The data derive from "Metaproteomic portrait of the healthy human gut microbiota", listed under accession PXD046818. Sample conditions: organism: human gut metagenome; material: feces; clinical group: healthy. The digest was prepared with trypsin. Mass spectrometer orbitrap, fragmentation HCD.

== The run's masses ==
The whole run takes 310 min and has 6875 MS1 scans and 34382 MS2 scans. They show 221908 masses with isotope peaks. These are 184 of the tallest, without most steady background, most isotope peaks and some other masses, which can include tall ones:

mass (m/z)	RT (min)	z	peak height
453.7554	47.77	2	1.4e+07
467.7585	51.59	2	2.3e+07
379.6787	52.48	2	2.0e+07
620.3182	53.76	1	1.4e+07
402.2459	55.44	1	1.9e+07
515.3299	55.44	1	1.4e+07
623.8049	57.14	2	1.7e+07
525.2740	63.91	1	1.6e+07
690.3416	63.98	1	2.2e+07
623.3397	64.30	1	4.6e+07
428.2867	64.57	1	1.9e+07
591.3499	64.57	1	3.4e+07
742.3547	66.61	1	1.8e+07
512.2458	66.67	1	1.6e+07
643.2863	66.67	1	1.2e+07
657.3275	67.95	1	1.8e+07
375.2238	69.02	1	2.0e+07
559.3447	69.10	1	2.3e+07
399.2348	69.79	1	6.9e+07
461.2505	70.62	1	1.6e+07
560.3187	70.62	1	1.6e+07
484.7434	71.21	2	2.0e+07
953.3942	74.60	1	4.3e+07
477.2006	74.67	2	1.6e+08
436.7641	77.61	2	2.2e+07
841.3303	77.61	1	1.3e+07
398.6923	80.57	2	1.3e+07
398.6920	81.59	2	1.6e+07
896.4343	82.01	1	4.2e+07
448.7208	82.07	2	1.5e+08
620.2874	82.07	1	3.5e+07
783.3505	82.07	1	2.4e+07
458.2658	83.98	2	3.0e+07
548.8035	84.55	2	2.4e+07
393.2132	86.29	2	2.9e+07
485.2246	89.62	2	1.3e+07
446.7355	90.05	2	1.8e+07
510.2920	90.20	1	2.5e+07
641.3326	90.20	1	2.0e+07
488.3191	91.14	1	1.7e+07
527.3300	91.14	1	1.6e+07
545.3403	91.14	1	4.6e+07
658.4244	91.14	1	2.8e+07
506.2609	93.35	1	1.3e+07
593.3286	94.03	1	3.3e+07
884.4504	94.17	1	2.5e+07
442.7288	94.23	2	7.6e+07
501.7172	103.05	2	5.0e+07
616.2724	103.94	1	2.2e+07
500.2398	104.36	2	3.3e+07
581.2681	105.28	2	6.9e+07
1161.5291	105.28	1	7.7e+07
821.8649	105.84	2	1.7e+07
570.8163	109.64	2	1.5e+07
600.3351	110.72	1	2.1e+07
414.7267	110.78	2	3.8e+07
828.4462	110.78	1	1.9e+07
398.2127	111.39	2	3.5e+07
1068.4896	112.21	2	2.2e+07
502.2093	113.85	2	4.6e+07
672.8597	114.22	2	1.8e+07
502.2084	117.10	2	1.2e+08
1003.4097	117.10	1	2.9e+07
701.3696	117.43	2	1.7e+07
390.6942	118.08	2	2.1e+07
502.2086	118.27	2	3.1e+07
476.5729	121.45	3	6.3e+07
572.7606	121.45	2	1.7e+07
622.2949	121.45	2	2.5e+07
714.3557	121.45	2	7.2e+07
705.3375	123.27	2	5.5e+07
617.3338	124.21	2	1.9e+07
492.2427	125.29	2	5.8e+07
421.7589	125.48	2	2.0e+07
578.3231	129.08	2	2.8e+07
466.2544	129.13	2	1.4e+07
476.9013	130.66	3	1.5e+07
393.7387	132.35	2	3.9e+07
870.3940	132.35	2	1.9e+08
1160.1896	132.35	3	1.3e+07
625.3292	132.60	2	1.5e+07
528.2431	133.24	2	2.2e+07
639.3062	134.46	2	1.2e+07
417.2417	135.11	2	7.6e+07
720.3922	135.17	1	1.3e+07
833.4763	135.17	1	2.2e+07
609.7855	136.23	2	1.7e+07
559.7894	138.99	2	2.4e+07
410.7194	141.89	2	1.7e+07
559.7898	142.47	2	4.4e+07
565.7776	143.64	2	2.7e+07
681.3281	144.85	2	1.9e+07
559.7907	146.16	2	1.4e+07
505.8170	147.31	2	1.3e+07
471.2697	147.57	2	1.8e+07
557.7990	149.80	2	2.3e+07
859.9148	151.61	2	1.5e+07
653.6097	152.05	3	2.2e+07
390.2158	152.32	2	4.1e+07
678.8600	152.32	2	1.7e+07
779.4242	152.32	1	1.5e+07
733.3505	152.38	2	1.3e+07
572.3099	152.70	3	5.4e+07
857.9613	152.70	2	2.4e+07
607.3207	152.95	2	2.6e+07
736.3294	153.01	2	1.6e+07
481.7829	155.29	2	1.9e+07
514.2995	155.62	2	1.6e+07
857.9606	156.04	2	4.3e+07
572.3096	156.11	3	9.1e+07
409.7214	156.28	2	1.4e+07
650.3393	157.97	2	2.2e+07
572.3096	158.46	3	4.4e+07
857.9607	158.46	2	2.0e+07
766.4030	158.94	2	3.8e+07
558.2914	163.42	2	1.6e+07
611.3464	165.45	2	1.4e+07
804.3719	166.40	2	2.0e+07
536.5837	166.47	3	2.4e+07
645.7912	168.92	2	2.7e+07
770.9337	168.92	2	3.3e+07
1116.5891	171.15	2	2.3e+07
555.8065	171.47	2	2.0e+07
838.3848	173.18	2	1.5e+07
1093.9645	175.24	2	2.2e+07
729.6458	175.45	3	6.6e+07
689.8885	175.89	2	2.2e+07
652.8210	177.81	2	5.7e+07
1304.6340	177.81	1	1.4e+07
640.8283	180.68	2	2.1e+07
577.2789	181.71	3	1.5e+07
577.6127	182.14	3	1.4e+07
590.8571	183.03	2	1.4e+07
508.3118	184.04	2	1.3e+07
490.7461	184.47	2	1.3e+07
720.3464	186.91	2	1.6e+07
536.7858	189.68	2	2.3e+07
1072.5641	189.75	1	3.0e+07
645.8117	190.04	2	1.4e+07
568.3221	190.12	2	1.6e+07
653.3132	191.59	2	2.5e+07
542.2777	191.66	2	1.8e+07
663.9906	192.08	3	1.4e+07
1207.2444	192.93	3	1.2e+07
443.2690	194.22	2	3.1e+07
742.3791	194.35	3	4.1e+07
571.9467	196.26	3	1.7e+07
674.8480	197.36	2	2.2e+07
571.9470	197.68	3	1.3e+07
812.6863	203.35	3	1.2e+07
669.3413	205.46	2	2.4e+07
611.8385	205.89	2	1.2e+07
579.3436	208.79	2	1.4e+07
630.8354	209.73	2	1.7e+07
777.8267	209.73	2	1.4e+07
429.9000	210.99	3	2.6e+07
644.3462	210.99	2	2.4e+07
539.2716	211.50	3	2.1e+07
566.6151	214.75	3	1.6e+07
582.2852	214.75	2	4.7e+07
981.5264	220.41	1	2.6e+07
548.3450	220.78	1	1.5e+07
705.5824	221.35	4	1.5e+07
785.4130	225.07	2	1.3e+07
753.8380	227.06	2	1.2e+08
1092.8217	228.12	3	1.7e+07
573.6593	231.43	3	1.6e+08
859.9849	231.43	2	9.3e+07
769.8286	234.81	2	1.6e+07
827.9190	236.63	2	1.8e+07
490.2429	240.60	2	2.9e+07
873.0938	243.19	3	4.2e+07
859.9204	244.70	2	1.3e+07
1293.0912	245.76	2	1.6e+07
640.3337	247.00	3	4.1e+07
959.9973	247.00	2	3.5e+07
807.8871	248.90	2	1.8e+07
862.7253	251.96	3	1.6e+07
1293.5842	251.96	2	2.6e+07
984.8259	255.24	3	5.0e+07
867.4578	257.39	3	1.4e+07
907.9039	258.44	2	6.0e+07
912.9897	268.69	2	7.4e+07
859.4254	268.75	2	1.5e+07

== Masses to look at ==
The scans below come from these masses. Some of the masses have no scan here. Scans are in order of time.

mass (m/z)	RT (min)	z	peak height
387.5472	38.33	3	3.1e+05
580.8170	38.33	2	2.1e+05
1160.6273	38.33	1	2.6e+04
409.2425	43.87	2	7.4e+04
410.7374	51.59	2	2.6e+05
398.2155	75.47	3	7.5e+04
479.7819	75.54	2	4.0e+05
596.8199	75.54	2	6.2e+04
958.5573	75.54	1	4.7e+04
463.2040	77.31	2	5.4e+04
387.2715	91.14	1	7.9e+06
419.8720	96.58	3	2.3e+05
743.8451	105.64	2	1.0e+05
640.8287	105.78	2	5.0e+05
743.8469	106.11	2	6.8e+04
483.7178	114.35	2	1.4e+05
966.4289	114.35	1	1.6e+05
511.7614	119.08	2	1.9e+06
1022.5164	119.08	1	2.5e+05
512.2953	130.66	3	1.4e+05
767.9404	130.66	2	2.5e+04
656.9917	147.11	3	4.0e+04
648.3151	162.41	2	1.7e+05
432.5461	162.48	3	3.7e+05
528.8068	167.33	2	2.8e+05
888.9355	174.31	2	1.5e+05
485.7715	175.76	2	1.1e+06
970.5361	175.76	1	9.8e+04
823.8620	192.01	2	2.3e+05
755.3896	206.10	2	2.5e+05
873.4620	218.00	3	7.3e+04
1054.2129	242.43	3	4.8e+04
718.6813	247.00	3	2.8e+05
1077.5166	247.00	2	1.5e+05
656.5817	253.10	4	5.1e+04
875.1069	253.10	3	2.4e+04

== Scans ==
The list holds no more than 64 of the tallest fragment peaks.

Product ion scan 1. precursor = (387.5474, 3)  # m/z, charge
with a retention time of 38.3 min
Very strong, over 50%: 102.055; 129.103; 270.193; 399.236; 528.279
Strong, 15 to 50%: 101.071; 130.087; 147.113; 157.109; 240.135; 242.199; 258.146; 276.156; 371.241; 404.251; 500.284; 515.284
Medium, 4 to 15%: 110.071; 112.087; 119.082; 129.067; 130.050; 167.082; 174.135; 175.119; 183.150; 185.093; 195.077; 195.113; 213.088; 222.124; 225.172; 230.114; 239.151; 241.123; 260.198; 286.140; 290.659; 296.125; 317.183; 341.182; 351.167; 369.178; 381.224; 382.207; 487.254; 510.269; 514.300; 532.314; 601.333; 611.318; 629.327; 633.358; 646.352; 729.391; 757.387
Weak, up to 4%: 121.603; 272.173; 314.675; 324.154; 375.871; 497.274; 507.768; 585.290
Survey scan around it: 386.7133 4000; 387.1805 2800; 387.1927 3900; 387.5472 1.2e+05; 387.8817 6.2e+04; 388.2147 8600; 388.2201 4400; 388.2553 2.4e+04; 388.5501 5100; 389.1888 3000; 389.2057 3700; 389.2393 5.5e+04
Peak annotations: y1 at 147.113; y2 at 276.156; y3 at 404.251; y4 at 532.314; y5 at 633.358; y5^2 at 317.183; b2 at 270.193; b3 at 399.236; b4 at 528.279; b5 at 629.327; b6 at 757.387; b8^2 at 507.768; y1-H2O at 129.103; y1-NH3 at 130.087; y2-H2O at 258.146; y4-H2O at 514.300; y4-NH3 at 515.284; b3-H2O at 381.224; b3-NH3 at 382.207; b4-H2O at 510.269; b5-H2O at 611.318; a2 at 242.199; a3 at 371.241; a4 at 500.284; a5 at 601.333; a6 at 729.391; int(TQ) at 230.114; int(ETQK) at 487.254; Imm-Q at 101.071; Imm-E at 102.055; Imm-R-NH3 at 112.087
First choice: RIEETQKEK
Confidence: 99%

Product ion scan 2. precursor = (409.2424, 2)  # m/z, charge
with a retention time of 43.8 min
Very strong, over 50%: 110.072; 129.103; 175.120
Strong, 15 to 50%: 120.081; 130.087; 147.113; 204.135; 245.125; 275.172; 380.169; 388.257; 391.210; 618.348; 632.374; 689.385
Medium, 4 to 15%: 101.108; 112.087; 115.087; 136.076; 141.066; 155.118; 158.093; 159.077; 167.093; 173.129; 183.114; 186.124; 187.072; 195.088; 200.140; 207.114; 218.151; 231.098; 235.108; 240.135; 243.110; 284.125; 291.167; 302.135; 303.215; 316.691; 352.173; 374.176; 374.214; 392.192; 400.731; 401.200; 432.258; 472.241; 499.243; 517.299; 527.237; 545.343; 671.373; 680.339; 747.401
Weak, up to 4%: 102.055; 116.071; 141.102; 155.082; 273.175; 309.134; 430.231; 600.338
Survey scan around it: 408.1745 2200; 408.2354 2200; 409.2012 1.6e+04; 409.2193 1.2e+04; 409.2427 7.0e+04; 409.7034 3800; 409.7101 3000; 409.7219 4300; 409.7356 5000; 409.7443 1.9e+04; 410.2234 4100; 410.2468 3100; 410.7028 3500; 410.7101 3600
Peak annotations: y1 at 147.113; y2 at 218.151; y3 at 275.172; y4 at 388.257; y5 at 517.299; y6 at 618.348; y7 at 689.385; b2 at 200.140; b4 at 430.231; b6 at 600.338; b7 at 671.373; y1-H2O at 129.103; y1-NH3 at 130.087; b2-NH3 at 183.114; a1 at 101.108; prec-NH3^2 at 400.731; int(ATE-H2O) at 284.125; int(ATE) at 302.135; Imm-E at 102.055
First choice: KATELGAK
Confidence: 99%

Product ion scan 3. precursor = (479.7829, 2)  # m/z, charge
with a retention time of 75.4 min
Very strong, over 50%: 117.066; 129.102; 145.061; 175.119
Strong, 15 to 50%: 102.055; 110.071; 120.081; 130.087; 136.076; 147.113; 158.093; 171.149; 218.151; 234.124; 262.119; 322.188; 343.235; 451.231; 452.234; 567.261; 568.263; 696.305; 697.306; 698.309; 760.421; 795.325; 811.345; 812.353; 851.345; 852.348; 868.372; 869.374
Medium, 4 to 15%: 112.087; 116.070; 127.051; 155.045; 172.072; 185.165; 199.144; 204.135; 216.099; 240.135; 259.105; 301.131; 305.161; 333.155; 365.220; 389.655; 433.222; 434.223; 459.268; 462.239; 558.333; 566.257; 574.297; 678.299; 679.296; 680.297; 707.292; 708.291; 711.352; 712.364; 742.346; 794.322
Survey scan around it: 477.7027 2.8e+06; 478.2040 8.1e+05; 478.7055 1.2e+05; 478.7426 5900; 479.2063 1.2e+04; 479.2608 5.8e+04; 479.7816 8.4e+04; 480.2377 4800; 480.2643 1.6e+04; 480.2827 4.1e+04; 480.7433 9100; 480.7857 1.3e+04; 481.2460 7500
Peak annotations: y1 at 147.113; y3 at 343.235; y7 at 760.421; b2 at 199.144; y1-H2O at 129.102; y1-NH3 at 130.087; a2 at 171.149
First choice: VVTTNTPVK
Confidence: 90%

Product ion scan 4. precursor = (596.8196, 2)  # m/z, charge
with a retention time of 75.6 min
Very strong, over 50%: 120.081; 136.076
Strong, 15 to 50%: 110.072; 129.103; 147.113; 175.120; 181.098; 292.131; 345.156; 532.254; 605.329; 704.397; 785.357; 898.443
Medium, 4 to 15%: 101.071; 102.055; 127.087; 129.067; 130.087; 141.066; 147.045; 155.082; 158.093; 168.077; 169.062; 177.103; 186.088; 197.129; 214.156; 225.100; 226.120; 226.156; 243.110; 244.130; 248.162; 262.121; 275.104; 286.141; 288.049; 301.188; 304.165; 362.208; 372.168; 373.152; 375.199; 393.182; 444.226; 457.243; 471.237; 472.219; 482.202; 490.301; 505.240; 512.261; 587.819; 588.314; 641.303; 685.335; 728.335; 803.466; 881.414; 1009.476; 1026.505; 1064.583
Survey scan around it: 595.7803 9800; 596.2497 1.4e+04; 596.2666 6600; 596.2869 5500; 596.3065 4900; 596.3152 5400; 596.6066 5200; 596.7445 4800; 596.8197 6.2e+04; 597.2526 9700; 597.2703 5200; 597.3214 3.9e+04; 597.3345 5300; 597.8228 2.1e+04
Peak annotations: y1 at 147.113; y2 at 248.162; y3 at 362.208; y4 at 490.301; y5 at 605.329; y6 at 704.397; y7 at 803.466; y10 at 1064.583; b2 at 186.088; b3 at 243.110; b6 at 588.314; y1-H2O at 129.103; y1-NH3 at 130.087; b2-H2O at 168.077; b2-NH3 at 169.062; b3-H2O at 225.100; b4-H2O at 372.168; b4-NH3 at 373.152; b5-H2O at 471.237; b5-NH3 at 472.219; b7-H2O at 685.335; a1 at 101.071; a2 at 158.093; prec-H2O^2 at 587.819; int(GGF) at 262.121; int(GFV) at 304.165; int(VDKN) at 457.243; Imm-F at 120.081
First choice: QGGFVVDKNTK
Confidence: 99%

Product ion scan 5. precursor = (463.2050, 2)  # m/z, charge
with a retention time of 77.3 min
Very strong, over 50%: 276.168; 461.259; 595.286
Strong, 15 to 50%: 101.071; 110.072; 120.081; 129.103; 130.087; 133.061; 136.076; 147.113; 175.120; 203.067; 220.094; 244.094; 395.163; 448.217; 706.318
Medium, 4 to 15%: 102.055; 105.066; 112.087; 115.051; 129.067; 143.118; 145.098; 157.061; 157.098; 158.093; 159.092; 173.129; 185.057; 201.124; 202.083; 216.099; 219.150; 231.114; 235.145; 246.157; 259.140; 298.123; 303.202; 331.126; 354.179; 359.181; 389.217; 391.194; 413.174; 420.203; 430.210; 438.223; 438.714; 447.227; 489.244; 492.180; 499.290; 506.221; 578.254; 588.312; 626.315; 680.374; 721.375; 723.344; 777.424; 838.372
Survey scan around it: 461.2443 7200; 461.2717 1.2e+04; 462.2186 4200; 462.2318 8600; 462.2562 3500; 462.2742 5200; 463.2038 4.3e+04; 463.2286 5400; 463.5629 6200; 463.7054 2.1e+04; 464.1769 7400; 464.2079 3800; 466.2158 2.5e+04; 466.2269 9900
Peak annotations: y1 at 175.120; y2 at 276.168; y3 at 391.194; y4 at 448.217; y5 at 595.286; y6 at 723.344; y7 at 838.372; b2 at 203.067; b3 at 331.126; y1-NH3 at 158.093; y2-NH3 at 259.140; y4-H2O at 430.210; y4-NH3^2 at 216.099; y5-NH3 at 578.254; y6-NH3 at 706.318; b2-H2O at 185.057; int(N(+0.98)Q) at 244.094; Imm-Q at 101.071; Imm-R-NH3 at 112.087; Imm-F at 120.081
First choice: SN(+0.98)QFGDTR
Confidence: 99%

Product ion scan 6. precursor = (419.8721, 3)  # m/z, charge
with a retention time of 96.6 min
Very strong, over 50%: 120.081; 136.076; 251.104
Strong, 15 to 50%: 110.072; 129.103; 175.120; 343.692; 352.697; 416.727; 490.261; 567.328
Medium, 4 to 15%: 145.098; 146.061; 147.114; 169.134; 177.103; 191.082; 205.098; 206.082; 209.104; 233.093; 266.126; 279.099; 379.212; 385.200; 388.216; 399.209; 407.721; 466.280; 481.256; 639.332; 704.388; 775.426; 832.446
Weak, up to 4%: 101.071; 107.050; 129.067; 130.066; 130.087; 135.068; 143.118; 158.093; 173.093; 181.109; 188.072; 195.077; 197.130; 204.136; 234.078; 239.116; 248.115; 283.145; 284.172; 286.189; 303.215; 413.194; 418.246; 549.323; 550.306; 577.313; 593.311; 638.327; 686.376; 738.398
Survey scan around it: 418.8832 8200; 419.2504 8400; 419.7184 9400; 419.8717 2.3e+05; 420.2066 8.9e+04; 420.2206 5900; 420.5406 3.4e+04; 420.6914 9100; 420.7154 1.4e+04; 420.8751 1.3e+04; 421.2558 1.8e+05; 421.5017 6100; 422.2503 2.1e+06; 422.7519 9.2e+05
Peak annotations: y1 at 175.120; y2 at 303.215; y3 at 466.280; y4 at 567.328; y5 at 704.388; y5^2 at 352.697; y6 at 775.426; y6^2 at 388.216; y7 at 832.446; y7^2 at 416.727; y8^2 at 490.261; b2 at 279.099; y1-NH3 at 158.093; y2-NH3 at 286.189; y4-H2O at 549.323; y4-NH3 at 550.306; y5-H2O at 686.376; y5-H2O^2 at 343.692; y6-H2O^2 at 379.212; y7-H2O^2 at 407.721; y8-H2O^2 at 481.256; a2 at 251.104; int(GA-CO) at 101.071; int(GA) at 129.067; int(FG-CO) at 177.103; int(AH-CO) at 181.109; int(FG) at 205.098; int(AH) at 209.104; int(HT) at 239.116; int(GAH) at 266.126; int(FGAH) at 413.194; Imm-H at 110.072; Imm-F at 120.081; Imm-Y at 136.076
First choice: DYFGAHTYKR
Confidence: 99%

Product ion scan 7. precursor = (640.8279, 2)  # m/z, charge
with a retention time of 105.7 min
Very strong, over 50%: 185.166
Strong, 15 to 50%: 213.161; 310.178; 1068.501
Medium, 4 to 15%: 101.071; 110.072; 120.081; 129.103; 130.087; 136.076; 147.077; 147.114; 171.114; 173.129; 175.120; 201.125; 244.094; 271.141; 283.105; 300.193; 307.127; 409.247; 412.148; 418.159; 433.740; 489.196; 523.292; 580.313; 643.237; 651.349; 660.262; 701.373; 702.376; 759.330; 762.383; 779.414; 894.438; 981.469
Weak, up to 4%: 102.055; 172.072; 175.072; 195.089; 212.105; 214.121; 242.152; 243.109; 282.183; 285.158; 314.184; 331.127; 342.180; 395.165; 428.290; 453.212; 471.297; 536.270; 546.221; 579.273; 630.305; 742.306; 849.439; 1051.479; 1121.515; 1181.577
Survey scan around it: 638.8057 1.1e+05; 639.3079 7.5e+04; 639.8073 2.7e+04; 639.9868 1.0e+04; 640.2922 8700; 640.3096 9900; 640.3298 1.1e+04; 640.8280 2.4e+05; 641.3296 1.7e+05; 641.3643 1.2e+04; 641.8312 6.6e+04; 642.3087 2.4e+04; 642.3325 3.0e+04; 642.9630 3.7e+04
Peak annotations: y1 at 147.114; y2 at 310.178; y3 at 409.247; y4 at 523.292; y5 at 580.313; y6 at 651.349; y7 at 779.414; y8 at 894.438; y9 at 981.469; y10 at 1068.501; y11 at 1181.577; b2 at 213.161; b3 at 300.193; y1-H2O at 129.103; y1-NH3 at 130.087; y7-NH3 at 762.383; y10-NH3 at 1051.479; b3-H2O at 282.183; a2 at 185.166; int(SS-CO) at 147.077; int(GN) at 172.072; int(IS-CO) at 173.129; int(SS) at 175.072; int(IS) at 201.125; int(NV) at 214.121; int(AGN) at 243.109; int(DQ) at 244.094; int(GNV) at 271.141; int(SDQ) at 331.127; int(AGNV) at 342.180; int(SSDQ) at 418.159; Imm-Q at 101.071; Imm-Y at 136.076
First choice: VISSDQAGNVYK
Confidence: 99%

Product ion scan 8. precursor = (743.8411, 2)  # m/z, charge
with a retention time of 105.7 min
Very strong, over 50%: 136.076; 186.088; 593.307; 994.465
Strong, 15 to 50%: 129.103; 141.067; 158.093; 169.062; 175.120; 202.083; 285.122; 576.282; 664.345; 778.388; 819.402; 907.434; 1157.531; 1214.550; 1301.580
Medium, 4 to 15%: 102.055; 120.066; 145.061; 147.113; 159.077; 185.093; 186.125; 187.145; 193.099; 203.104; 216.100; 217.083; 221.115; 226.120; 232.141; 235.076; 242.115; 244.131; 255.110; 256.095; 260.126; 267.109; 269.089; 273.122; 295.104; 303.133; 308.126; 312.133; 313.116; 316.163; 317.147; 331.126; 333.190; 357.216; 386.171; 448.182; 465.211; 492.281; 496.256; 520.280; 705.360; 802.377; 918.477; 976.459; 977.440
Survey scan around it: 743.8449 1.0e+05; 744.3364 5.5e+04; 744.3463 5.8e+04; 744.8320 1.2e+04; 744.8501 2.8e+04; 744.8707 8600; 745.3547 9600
Peak annotations: y1 at 120.066; y2 at 221.115; b2 at 244.131; b3 at 357.216; b4 at 520.280; b6 at 705.360; b7 at 819.402; b8 at 918.477; y1-H2O at 102.055; y2-H2O at 203.104; y3-H2O at 260.126; y4-H2O at 317.147; b2-H2O at 226.120; b7-NH3 at 802.377; a4 at 492.281; int(SGG) at 202.083; int(GGT) at 216.100; int(SGGT) at 303.133; Imm-Y at 136.076
First choice: KDLYANNVM(+15.99)SGGTT
Confidence: 90%

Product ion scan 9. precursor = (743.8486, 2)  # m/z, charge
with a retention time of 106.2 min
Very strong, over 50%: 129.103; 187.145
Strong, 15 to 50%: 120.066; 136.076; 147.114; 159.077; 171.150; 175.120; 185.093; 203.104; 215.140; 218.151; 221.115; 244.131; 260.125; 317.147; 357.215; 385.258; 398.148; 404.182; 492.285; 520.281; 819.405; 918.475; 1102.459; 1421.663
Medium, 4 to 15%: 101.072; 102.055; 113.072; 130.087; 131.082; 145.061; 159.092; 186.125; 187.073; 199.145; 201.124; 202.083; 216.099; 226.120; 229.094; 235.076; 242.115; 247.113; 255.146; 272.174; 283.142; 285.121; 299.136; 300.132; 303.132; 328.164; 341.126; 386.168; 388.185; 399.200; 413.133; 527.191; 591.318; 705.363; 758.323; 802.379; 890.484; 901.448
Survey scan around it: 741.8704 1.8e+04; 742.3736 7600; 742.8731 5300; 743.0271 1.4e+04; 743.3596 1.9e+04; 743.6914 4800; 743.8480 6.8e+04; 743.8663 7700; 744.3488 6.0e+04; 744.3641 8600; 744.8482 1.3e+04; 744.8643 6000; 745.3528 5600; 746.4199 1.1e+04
Same precursor as scan 8 and at about the same time. Shared peaks include that scan's b2, b3, b4, b6, b7, b8, y1 and y2.
Peak annotations: y1 at 120.066; y2 at 221.115; b2 at 244.131; b3 at 357.215; b4 at 520.281; b5 at 591.318; b6 at 705.363; b7 at 819.405; b8 at 918.475; y1-H2O at 102.055; y2-H2O at 203.104; y3-H2O at 260.125; y4-H2O at 317.147; y5-H2O at 404.182; b2-H2O at 226.120; b7-NH3 at 802.379; b8-NH3 at 901.448; a4 at 492.285; a8 at 890.484; int(SGG) at 202.083; int(GGT) at 216.099; int(ANN) at 300.132; int(SGGT) at 303.132; int(NNV) at 328.164; int(ANNV) at 399.200; Imm-Y at 136.076
First choice: KDLYANNVM(+15.99)SGGTT
Confidence: 99%

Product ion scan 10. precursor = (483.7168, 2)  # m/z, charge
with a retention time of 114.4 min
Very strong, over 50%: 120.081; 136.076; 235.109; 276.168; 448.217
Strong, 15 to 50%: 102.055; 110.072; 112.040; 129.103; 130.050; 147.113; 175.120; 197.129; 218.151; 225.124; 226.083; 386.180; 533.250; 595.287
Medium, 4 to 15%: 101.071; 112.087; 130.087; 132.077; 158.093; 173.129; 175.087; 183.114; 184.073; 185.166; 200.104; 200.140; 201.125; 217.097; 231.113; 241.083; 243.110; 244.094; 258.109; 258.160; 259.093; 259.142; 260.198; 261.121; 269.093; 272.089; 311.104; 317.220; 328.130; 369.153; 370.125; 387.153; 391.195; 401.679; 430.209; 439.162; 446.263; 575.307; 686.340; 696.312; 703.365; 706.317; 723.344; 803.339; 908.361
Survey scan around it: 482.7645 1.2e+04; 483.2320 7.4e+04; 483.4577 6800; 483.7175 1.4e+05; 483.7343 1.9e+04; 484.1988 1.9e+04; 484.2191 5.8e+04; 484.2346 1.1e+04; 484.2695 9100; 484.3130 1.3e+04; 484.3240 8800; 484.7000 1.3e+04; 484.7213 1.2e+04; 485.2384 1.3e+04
Compared with scan 5, the neutral mass is about 41.02 Da heavier. The peaks in common include that scan's y1, y2, y3, y4, y5 and y6. Moved by the same mass: that scan's b2 to 244.094.
Peak annotations: y1 at 175.120; y2 at 276.168; y3 at 391.195; y4 at 448.217; y5 at 595.287; y6 at 723.344; b1 at 130.050; b2 at 244.094; y1-NH3 at 158.093; y2-H2O at 258.160; y2-NH3 at 259.142; y4-H2O at 430.209; y6-NH3 at 706.317; b2-H2O at 226.083; a1 at 102.055; int(NQ) at 243.110; Imm-Q at 101.071; Imm-R-NH3 at 112.087; Imm-F at 120.081
First choice: (+42.01)-SNQFGDTR
Confidence: 99%

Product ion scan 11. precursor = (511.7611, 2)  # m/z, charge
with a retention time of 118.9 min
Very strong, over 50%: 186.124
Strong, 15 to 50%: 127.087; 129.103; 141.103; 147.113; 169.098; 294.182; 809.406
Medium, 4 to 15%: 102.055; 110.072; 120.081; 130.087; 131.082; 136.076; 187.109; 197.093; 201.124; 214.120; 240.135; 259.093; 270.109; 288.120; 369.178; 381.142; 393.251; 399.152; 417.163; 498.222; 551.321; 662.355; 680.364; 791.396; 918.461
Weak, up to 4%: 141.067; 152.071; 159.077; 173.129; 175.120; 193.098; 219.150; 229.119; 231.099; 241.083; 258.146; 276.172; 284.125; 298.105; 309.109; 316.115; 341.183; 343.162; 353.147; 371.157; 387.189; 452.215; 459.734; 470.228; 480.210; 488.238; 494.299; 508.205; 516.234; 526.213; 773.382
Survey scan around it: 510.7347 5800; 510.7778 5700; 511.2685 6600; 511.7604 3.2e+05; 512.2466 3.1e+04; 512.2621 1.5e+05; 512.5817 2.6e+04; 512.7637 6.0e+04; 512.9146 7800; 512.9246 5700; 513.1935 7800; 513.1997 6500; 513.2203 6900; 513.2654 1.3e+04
Peak annotations: y1 at 147.113; y2 at 294.182; y3 at 393.251; y4 at 494.299; y5 at 551.321; y6 at 680.364; y7 at 809.406; b2 at 214.120; b3 at 343.162; y1-H2O at 129.103; y1-NH3 at 130.087; y2-H2O at 276.172; y6-H2O at 662.355; y7-H2O at 791.396; b2-NH3 at 197.093; a2 at 186.124; int(GT-CO) at 131.082; int(GT-H2O) at 141.067; int(GT) at 159.077; int(TV-CO) at 173.129; int(TV) at 201.124; int(VE) at 229.119; int(EE-CO) at 231.099; int(GTV-H2O) at 240.135; int(EE-H2O) at 241.083; int(GTV) at 258.146; int(EE) at 259.093; int(EGT-H2O) at 270.109; int(EGT) at 288.120; int(EEG-H2O) at 298.105; int(EEG) at 316.115; int(EGTV) at 387.189; int(EEGT) at 417.163; Imm-E at 102.055; Imm-F at 120.081
First choice: NVEEGTVFK
Confidence: 99%

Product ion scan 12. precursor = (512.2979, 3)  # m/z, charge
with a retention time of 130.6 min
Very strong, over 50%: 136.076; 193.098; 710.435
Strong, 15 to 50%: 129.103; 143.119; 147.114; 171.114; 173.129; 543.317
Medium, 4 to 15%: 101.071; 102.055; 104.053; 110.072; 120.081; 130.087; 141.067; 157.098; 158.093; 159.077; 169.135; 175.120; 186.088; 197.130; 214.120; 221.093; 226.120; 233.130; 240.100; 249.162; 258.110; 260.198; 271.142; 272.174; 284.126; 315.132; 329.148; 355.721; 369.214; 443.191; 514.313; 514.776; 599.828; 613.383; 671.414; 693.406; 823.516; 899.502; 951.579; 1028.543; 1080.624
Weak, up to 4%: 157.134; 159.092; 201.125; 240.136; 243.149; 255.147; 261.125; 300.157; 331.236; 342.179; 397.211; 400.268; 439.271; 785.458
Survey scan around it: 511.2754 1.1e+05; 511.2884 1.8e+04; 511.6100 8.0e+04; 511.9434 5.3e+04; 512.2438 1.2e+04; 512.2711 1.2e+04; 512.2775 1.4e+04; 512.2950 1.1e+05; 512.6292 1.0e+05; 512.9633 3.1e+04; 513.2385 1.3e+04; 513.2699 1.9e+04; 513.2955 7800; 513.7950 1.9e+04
Peak annotations: y1 at 175.120; y2 at 272.174; y3 at 400.268; y4 at 514.313; y5 at 613.383; y6 at 710.435; y6^2 at 355.721; y7 at 823.516; y8 at 951.579; y9 at 1080.624; b2 at 171.114; y1-NH3 at 158.093; y2-NH3 at 255.147; y6-NH3 at 693.406; a2 at 143.119; int(GVN) at 271.142; int(NAE) at 315.132; int(AEQ) at 329.148; int(GVNA) at 342.179; int(PVNK) at 439.271; int(NAEQ) at 443.191; Imm-Q at 101.071; Imm-E at 102.055
First choice: LGVNAEQIPVNKPR
Confidence: 99%

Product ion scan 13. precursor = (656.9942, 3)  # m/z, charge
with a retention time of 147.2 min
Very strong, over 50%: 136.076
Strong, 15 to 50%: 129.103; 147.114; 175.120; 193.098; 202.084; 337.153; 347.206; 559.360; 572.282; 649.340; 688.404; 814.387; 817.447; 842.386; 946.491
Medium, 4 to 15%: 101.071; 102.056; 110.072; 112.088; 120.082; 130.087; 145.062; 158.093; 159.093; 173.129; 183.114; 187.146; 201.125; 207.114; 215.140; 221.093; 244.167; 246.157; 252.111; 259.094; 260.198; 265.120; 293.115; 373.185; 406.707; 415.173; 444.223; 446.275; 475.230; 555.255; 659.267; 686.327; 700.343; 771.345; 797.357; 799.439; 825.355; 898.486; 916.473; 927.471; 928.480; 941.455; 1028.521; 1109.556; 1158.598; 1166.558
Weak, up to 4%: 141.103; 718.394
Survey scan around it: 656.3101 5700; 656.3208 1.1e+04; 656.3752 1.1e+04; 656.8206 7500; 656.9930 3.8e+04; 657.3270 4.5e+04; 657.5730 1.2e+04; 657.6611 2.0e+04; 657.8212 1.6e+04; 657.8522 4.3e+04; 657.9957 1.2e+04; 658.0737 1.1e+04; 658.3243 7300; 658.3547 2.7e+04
Peak annotations: y1 at 175.120; y4 at 475.230; y5 at 572.282; y6 at 700.343; y7 at 814.387; y8 at 927.471; y9 at 1028.521; b2 at 252.111; b3 at 415.173; b6 at 771.345; b7 at 842.386; b8 at 941.455; y1-NH3 at 158.093; y5-NH3 at 555.255; y7-NH3 at 797.357; b7-NH3 at 825.355; Imm-Q at 101.071; Imm-E at 102.056; Imm-H at 110.072; Imm-R-NH3 at 112.088; Imm-Y at 136.076
First choice: NHYNELAVTLNQPANDR
Confidence: 99%

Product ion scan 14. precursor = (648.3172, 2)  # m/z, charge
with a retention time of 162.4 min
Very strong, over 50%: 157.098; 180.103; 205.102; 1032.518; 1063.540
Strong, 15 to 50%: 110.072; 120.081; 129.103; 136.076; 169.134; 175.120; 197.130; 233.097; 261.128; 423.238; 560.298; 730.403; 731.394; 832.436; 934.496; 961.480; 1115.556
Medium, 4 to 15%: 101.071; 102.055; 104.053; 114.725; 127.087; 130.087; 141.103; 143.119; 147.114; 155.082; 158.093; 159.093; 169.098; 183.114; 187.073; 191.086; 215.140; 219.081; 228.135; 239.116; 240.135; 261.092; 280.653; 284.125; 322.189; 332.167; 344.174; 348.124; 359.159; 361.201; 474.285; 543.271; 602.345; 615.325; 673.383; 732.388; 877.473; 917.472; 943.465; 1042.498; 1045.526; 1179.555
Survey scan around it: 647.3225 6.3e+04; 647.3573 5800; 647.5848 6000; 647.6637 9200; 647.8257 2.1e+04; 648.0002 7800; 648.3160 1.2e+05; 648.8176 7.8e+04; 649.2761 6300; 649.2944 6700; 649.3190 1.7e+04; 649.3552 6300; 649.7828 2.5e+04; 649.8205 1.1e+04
Peak annotations: y1 at 175.120; y2 at 322.189; y3 at 423.238; y4 at 560.298; y5 at 673.383; y6 at 730.403; y7 at 877.473; y8 at 934.496; y9 at 1063.540; b2 at 233.097; y1-NH3 at 158.093; y4-NH3 at 543.271; y8-NH3 at 917.472; y9-H2O at 1045.526; a2 at 205.102; Imm-E at 102.055; Imm-M at 104.053; Imm-H at 110.072; Imm-F at 120.081
First choice: TMEGFGIHTFR
Confidence: 99%

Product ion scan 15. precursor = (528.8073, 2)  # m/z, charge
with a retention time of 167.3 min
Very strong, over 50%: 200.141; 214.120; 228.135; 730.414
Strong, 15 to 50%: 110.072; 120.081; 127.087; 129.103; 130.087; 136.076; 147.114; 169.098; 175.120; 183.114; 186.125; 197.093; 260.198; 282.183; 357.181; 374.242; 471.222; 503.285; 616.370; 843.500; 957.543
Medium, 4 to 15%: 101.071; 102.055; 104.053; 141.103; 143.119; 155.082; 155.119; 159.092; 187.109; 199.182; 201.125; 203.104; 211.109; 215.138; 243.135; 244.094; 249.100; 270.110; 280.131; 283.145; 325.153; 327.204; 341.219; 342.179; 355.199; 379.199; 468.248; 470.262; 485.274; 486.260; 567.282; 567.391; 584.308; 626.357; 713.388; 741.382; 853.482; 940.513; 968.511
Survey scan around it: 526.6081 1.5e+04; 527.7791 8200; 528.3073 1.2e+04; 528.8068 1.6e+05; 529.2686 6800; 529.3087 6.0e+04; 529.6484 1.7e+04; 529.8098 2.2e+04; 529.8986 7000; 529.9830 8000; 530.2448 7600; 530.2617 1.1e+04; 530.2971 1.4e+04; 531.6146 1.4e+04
Peak annotations: y1 at 147.114; y2 at 260.198; y3 at 374.242; y4 at 503.285; y5 at 616.370; y6 at 730.414; y7 at 843.500; y8 at 957.543; b2 at 214.120; b3 at 327.204; y1-H2O at 129.103; y1-NH3 at 130.087; y4-H2O at 485.274; y4-NH3 at 486.260; y6-NH3 at 713.388; y8-NH3 at 940.513; b2-NH3 at 197.093; a2 at 186.125; int(NI-CO) at 200.141; int(NI) at 228.135; int(LE) at 243.135; int(EN) at 244.094; int(INL) at 341.219; int(NIN) at 342.179; int(NLE) at 357.181; int(INLE) at 470.262; int(NLEN) at 471.222; Imm-E at 102.055
First choice: VNINLENLK
Confidence: 99%

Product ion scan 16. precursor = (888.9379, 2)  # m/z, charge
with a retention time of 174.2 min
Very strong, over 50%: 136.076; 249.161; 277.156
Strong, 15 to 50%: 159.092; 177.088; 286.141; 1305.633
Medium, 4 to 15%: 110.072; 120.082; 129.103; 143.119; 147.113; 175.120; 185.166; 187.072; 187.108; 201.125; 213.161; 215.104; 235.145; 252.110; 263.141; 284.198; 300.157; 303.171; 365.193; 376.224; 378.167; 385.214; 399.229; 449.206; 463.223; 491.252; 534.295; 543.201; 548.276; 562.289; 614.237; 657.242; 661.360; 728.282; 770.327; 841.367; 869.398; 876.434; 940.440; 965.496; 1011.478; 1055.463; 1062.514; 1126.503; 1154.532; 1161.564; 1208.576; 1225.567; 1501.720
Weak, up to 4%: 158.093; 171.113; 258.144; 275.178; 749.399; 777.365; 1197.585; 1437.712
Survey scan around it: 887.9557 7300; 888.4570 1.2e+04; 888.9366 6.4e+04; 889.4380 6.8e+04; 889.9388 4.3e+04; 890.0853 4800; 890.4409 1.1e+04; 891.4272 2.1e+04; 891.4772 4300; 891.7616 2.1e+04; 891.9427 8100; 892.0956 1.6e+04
Peak annotations: y2 at 177.088; b2 at 277.156; b3 at 376.224; b4 at 491.252; b5 at 562.289; b6 at 661.360; b14 at 1501.720; y3-H2O at 258.144; y12-H2O at 1197.585; b14-CH4SO at 1437.712; a2 at 249.161; a5 at 534.295; int(AV-CO) at 143.119; int(AV) at 171.113; int(VI-CO) at 185.166; int(DA) at 187.072; int(VS) at 187.108; int(VI) at 213.161; int(VD) at 215.104; int(YV-CO) at 235.145; int(NH) at 252.110; int(YV) at 263.141; int(AVI) at 284.198; int(VDA) at 286.141; int(INH) at 365.193; int(YVD) at 378.167; int(DAVI) at 399.229; int(YVDA) at 449.206; Imm-H at 110.072; Imm-Y at 136.076
First choice: IYVDAVINHM(+15.99)SGNAVSA
Confidence: 65%
Runners-up: anything else, 35%

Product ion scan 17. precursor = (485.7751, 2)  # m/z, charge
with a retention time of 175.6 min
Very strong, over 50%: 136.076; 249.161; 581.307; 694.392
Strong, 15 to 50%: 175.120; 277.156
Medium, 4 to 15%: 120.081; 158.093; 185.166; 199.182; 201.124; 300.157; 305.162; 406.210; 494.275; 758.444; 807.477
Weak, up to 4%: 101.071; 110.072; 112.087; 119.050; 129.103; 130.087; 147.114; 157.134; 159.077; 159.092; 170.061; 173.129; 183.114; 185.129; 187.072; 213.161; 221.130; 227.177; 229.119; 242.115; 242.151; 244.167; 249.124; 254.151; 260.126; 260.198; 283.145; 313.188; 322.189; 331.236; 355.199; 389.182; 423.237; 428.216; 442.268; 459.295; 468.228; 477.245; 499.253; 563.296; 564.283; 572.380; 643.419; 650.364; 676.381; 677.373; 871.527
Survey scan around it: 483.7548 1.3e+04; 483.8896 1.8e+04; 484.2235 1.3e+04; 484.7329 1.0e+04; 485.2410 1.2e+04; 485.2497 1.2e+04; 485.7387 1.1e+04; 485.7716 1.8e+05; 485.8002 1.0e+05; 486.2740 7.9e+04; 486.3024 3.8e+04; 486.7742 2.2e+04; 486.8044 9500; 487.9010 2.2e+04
Peak annotations: y1 at 175.120; y2 at 322.189; y3 at 423.237; y4 at 494.275; y5 at 581.307; y6 at 694.392; y7 at 807.477; b2 at 277.156; y1-NH3 at 158.093; y2-NH3 at 305.162; y3-NH3 at 406.210; y4-NH3 at 477.245; y5-H2O at 563.296; y5-NH3 at 564.283; y6-H2O at 676.381; a2 at 249.161; int(SA) at 159.077; int(LS-CO) at 173.129; int(LS-H2O) at 183.114; int(LL-CO) at 199.182; int(LS) at 201.124; int(TF-CO) at 221.130; int(LL) at 227.177; int(SAT-H2O) at 242.115; int(TF) at 249.124; int(SAT) at 260.126; Imm-R-NH3 at 112.087; Imm-F at 120.081; Imm-Y at 136.076
First choice: YLLSATFR
Confidence: 99%

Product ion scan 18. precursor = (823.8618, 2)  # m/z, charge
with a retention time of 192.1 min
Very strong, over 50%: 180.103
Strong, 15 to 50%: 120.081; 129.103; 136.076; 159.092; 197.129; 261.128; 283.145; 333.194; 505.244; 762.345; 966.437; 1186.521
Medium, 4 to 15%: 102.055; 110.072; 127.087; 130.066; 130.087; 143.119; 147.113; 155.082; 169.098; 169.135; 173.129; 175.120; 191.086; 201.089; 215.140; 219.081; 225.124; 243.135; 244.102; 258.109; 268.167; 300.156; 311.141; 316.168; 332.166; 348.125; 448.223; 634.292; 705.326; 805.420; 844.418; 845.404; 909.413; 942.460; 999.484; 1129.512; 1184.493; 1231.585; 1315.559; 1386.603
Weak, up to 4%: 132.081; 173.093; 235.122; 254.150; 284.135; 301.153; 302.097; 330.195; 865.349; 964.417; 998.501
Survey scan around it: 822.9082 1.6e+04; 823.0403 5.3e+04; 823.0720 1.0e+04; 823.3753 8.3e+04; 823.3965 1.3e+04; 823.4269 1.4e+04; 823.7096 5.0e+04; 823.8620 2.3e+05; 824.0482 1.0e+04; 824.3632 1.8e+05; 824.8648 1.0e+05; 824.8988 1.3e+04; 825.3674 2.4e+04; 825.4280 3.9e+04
Peak annotations: y1 at 147.113; y2 at 333.194; y3 at 448.223; y4 at 505.244; y5 at 634.292; y6 at 705.326; y7 at 762.345; y8 at 909.413; y9 at 966.437; y11 at 1186.521; y12 at 1315.559; y13 at 1386.603; b2 at 261.128; b3 at 332.166; y1-H2O at 129.103; y1-NH3 at 130.087; y2-NH3 at 316.168; b2-CH4SO at 197.129; b3-CH4SO at 268.167; int(AE-CO) at 173.093; int(M(+15.99)A-CO) at 191.086; int(AE) at 201.089; int(M(+15.99)A) at 219.081; int(AEG) at 258.109; int(M(+15.99)AE) at 348.125; Imm-E at 102.055; Imm-F at 120.081; Imm-Y at 136.076; Imm-W at 159.092
First choice: LM(+15.99)AEGYGFGAEGDWK
Confidence: 99%

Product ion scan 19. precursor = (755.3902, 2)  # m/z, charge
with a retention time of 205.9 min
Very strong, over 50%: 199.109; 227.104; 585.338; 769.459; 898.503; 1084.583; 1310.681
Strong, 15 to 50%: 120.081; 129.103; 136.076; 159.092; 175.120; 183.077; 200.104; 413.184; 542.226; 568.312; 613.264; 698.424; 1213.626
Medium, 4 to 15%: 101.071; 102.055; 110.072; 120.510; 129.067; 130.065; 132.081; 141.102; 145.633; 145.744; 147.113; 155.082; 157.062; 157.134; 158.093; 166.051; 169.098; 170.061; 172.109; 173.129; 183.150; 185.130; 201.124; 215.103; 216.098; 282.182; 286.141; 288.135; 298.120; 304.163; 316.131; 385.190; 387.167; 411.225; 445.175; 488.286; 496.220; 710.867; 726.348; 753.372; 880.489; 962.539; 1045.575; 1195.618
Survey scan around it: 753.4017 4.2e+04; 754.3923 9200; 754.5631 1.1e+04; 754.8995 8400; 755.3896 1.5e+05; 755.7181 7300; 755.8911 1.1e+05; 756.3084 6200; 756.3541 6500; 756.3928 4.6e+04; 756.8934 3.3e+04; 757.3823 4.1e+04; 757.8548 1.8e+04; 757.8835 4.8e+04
Peak annotations: y1 at 175.120; y2 at 304.163; y4 at 488.286; y5 at 585.338; y6 at 698.424; y7 at 769.459; y8 at 898.503; y9 at 1084.583; y10 at 1213.626; y11 at 1310.681; b2 at 200.104; y1-NH3 at 158.093; y5-NH3 at 568.312; y8-H2O at 880.489; y10-H2O at 1195.618; y12-H2O^2 at 710.867; b2-NH3 at 183.077; a2 at 172.109; int(PA-CO) at 141.102; int(AL-CO) at 157.134; int(PA) at 169.098; int(AL) at 185.130; int(PE-CO) at 199.109; int(PE) at 227.104; int(ALP) at 282.182; int(EW-CO) at 288.135; int(EW-H2O) at 298.120; int(EW) at 316.131; int(WEA) at 387.167; int(EALP) at 411.225; int(PEW) at 413.184; int(EWE) at 445.175; int(PEWE) at 542.226; int(PEWEA) at 613.264; int(PEWEAL) at 726.348; Imm-Q at 101.071; Imm-E at 102.055; Imm-W at 159.092
First choice: AQPEWEALPAIER
Confidence: 99%

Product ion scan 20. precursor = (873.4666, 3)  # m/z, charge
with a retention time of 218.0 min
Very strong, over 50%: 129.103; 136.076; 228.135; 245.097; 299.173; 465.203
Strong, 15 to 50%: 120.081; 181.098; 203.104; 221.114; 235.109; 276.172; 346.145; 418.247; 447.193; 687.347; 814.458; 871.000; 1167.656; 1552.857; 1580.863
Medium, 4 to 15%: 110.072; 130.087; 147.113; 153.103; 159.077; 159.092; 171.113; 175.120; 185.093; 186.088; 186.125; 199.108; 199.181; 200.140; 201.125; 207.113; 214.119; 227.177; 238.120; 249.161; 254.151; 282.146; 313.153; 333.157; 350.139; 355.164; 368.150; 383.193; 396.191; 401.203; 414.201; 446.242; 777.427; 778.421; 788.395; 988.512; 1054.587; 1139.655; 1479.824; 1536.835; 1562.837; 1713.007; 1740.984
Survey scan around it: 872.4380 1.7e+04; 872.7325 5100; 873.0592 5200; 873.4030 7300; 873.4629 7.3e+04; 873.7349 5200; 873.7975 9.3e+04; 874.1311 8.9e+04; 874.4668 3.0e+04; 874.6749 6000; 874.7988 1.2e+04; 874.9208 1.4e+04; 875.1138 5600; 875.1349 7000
Peak annotations: y2 at 221.114; y3 at 368.150; y4 at 465.203; b2 at 228.135; b3 at 299.173; b4 at 446.242; b15^2 at 814.458; b16 at 1740.984; b16^2 at 871.000; y2-H2O at 203.104; y3-H2O at 350.139; y4-CH4SO at 401.203; y4-H2O at 447.193; b3-NH3 at 282.146; b14-NH3^2 at 777.427; a2 at 200.140; a4 at 418.247; int(PTGG) at 313.153; int(NAF) at 333.157; int(TPM(+15.99)) at 346.145; int(PTGGT) at 414.201; Imm-F at 120.081
First choice: INAFKPTADRPFVLGLPTGGTPM(+15.99)TT
Confidence: 90%

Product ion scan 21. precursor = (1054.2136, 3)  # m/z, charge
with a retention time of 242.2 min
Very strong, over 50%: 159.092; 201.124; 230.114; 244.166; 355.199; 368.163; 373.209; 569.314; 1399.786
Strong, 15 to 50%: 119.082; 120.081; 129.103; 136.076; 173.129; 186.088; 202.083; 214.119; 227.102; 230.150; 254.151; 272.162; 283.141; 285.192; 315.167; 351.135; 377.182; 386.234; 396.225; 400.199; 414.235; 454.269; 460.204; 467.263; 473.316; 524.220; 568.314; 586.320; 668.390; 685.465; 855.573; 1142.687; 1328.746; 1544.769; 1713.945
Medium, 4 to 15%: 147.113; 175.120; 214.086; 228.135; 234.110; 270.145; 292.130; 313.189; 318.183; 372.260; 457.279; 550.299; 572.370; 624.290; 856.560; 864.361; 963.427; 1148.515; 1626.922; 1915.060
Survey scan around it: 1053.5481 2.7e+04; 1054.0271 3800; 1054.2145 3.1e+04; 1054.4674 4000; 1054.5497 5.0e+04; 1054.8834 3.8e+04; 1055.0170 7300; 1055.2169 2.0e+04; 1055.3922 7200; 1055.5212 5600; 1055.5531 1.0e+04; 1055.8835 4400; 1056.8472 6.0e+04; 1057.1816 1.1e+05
Peak annotations: y1 at 147.113; y2 at 244.166; y3 at 372.260; y4 at 473.316; y6 at 685.465; y8 at 855.573; y11 at 1142.687; y13 at 1328.746; y14 at 1399.786; y16 at 1626.922; y17 at 1713.945; b2 at 230.114; b3 at 377.182; b4 at 524.220; b8 at 864.361; b9 at 963.427; b11 at 1148.515; y1-H2O at 129.103; int(GVA) at 228.135; int(LSN) at 315.167; int(NVSL) at 414.235; Imm-F at 120.081
First choice: TQFM(+15.99)GPEGVANVSLSNIAGESAEGLLVTKPK
Confidence: 99%

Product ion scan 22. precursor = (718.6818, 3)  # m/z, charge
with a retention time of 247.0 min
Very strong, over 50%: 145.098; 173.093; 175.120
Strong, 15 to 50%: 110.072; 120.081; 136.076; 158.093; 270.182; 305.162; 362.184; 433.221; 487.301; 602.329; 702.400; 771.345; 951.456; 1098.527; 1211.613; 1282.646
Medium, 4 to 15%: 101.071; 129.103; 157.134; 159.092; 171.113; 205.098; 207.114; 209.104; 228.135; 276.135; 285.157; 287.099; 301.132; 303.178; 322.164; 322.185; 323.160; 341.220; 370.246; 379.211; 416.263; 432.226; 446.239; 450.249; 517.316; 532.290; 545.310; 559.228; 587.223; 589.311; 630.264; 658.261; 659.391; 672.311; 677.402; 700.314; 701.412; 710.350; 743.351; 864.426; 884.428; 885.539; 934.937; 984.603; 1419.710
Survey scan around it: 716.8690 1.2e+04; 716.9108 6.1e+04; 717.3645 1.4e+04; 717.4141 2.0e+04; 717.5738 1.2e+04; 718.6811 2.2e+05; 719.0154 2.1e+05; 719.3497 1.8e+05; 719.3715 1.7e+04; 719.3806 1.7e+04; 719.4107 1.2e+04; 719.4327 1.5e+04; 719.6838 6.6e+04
Peak annotations: y1 at 175.120; y3 at 303.178; y4 at 416.263; y5 at 487.301; y6 at 602.329; y8 at 864.426; y9 at 951.456; y10 at 1098.527; y11 at 1211.613; y12 at 1282.646; y13 at 1419.710; y17^2 at 934.937; b2 at 173.093; y1-NH3 at 158.093; a2 at 145.098; int(LG) at 171.113; int(HA) at 209.104; int(LGN) at 285.157; int(GND) at 287.099; int(YH) at 301.132; Imm-H at 110.072; Imm-F at 120.081; Imm-Y at 136.076
First choice: TALGNDYHALFSFDDALAGR
Confidence: 99%

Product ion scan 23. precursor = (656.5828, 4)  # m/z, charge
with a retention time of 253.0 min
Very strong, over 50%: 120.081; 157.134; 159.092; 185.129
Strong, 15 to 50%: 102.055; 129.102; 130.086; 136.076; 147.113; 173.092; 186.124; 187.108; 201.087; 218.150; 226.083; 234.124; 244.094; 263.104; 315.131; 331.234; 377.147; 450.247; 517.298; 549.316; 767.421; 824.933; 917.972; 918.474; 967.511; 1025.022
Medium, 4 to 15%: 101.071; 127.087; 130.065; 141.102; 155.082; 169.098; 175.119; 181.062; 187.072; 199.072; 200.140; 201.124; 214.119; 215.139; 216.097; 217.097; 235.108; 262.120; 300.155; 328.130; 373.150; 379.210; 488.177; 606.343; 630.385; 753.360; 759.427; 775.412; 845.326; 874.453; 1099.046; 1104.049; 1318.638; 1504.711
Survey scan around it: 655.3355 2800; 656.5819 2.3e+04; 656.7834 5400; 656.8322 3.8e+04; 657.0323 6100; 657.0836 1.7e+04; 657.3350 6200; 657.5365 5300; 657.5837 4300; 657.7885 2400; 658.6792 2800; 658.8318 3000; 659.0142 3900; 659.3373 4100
Peak annotations: y1 at 147.113; y2 at 218.150; y3 at 331.234; y5 at 517.298; y6 at 630.385; y7 at 759.427; y8 at 874.453; y13^2 at 767.421; y14^2 at 824.933; y15^2 at 917.972; y16^2 at 967.511; y17^2 at 1025.022; b2 at 185.129; y1-H2O at 129.102; y1-NH3 at 130.086; y2-H2O at 200.140; y2-NH3 at 201.124; a2 at 157.134; int(AE-CO) at 173.092; int(GE) at 187.072; int(AE) at 201.087; int(EN-CO) at 216.097; int(EN-H2O) at 226.083; int(NF-CO) at 234.124; int(FD-CO) at 235.108; int(EN) at 244.094; int(NF) at 262.120; int(FD) at 263.104; int(ELG) at 300.155; int(AEN) at 315.131; int(NFD) at 377.147; Imm-E at 102.055; Imm-F at 120.081; Imm-W at 159.092; y15^2 isotope at 918.474
First choice: IAENFDVWDFRLDKDELGEIAK
Confidence: 99%

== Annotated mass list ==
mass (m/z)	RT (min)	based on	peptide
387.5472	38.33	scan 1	RIEETQKEK
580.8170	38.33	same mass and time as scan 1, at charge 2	RIEETQKEK
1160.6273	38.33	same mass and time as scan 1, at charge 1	RIEETQKEK
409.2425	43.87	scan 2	KATELGAK
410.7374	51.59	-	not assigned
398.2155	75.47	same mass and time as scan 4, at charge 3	QGGFVVDKNTK
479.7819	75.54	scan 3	VVTTNTPVK
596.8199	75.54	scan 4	QGGFVVDKNTK
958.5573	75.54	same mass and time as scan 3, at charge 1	VVTTNTPVK
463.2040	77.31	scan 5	SN(+0.98)QFGDTR
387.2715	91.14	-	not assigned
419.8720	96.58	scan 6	DYFGAHTYKR
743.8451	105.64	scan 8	KDLYANNVM(+15.99)SGGTT
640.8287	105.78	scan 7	VISSDQAGNVYK
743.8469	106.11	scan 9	KDLYANNVM(+15.99)SGGTT
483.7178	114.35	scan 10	(+42.01)-SNQFGDTR
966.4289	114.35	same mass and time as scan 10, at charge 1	(+42.01)-SNQFGDTR
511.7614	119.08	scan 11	NVEEGTVFK
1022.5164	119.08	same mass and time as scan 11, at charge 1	NVEEGTVFK
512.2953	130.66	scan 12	LGVNAEQIPVNKPR
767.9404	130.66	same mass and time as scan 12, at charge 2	LGVNAEQIPVNKPR
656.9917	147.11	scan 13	NHYNELAVTLNQPANDR
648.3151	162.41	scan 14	TMEGFGIHTFR
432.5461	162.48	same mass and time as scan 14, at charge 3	TMEGFGIHTFR
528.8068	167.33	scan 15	VNINLENLK
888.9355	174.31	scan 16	IYVDAVINHM(+15.99)SGNAVSA (uncertain)
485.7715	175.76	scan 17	YLLSATFR
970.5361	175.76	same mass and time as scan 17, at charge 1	YLLSATFR
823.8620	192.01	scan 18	LM(+15.99)AEGYGFGAEGDWK
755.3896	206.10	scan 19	AQPEWEALPAIER
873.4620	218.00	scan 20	INAFKPTADRPFVLGLPTGGTPM(+15.99)TT
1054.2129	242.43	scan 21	TQFM(+15.99)GPEGVANVSLSNIAGESAEGLLVTKPK
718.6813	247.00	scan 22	TALGNDYHALFSFDDALAGR
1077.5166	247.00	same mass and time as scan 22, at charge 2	TALGNDYHALFSFDDALAGR
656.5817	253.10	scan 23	IAENFDVWDFRLDKDELGEIAK
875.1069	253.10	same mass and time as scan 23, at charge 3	IAENFDVWDFRLDKDELGEIAK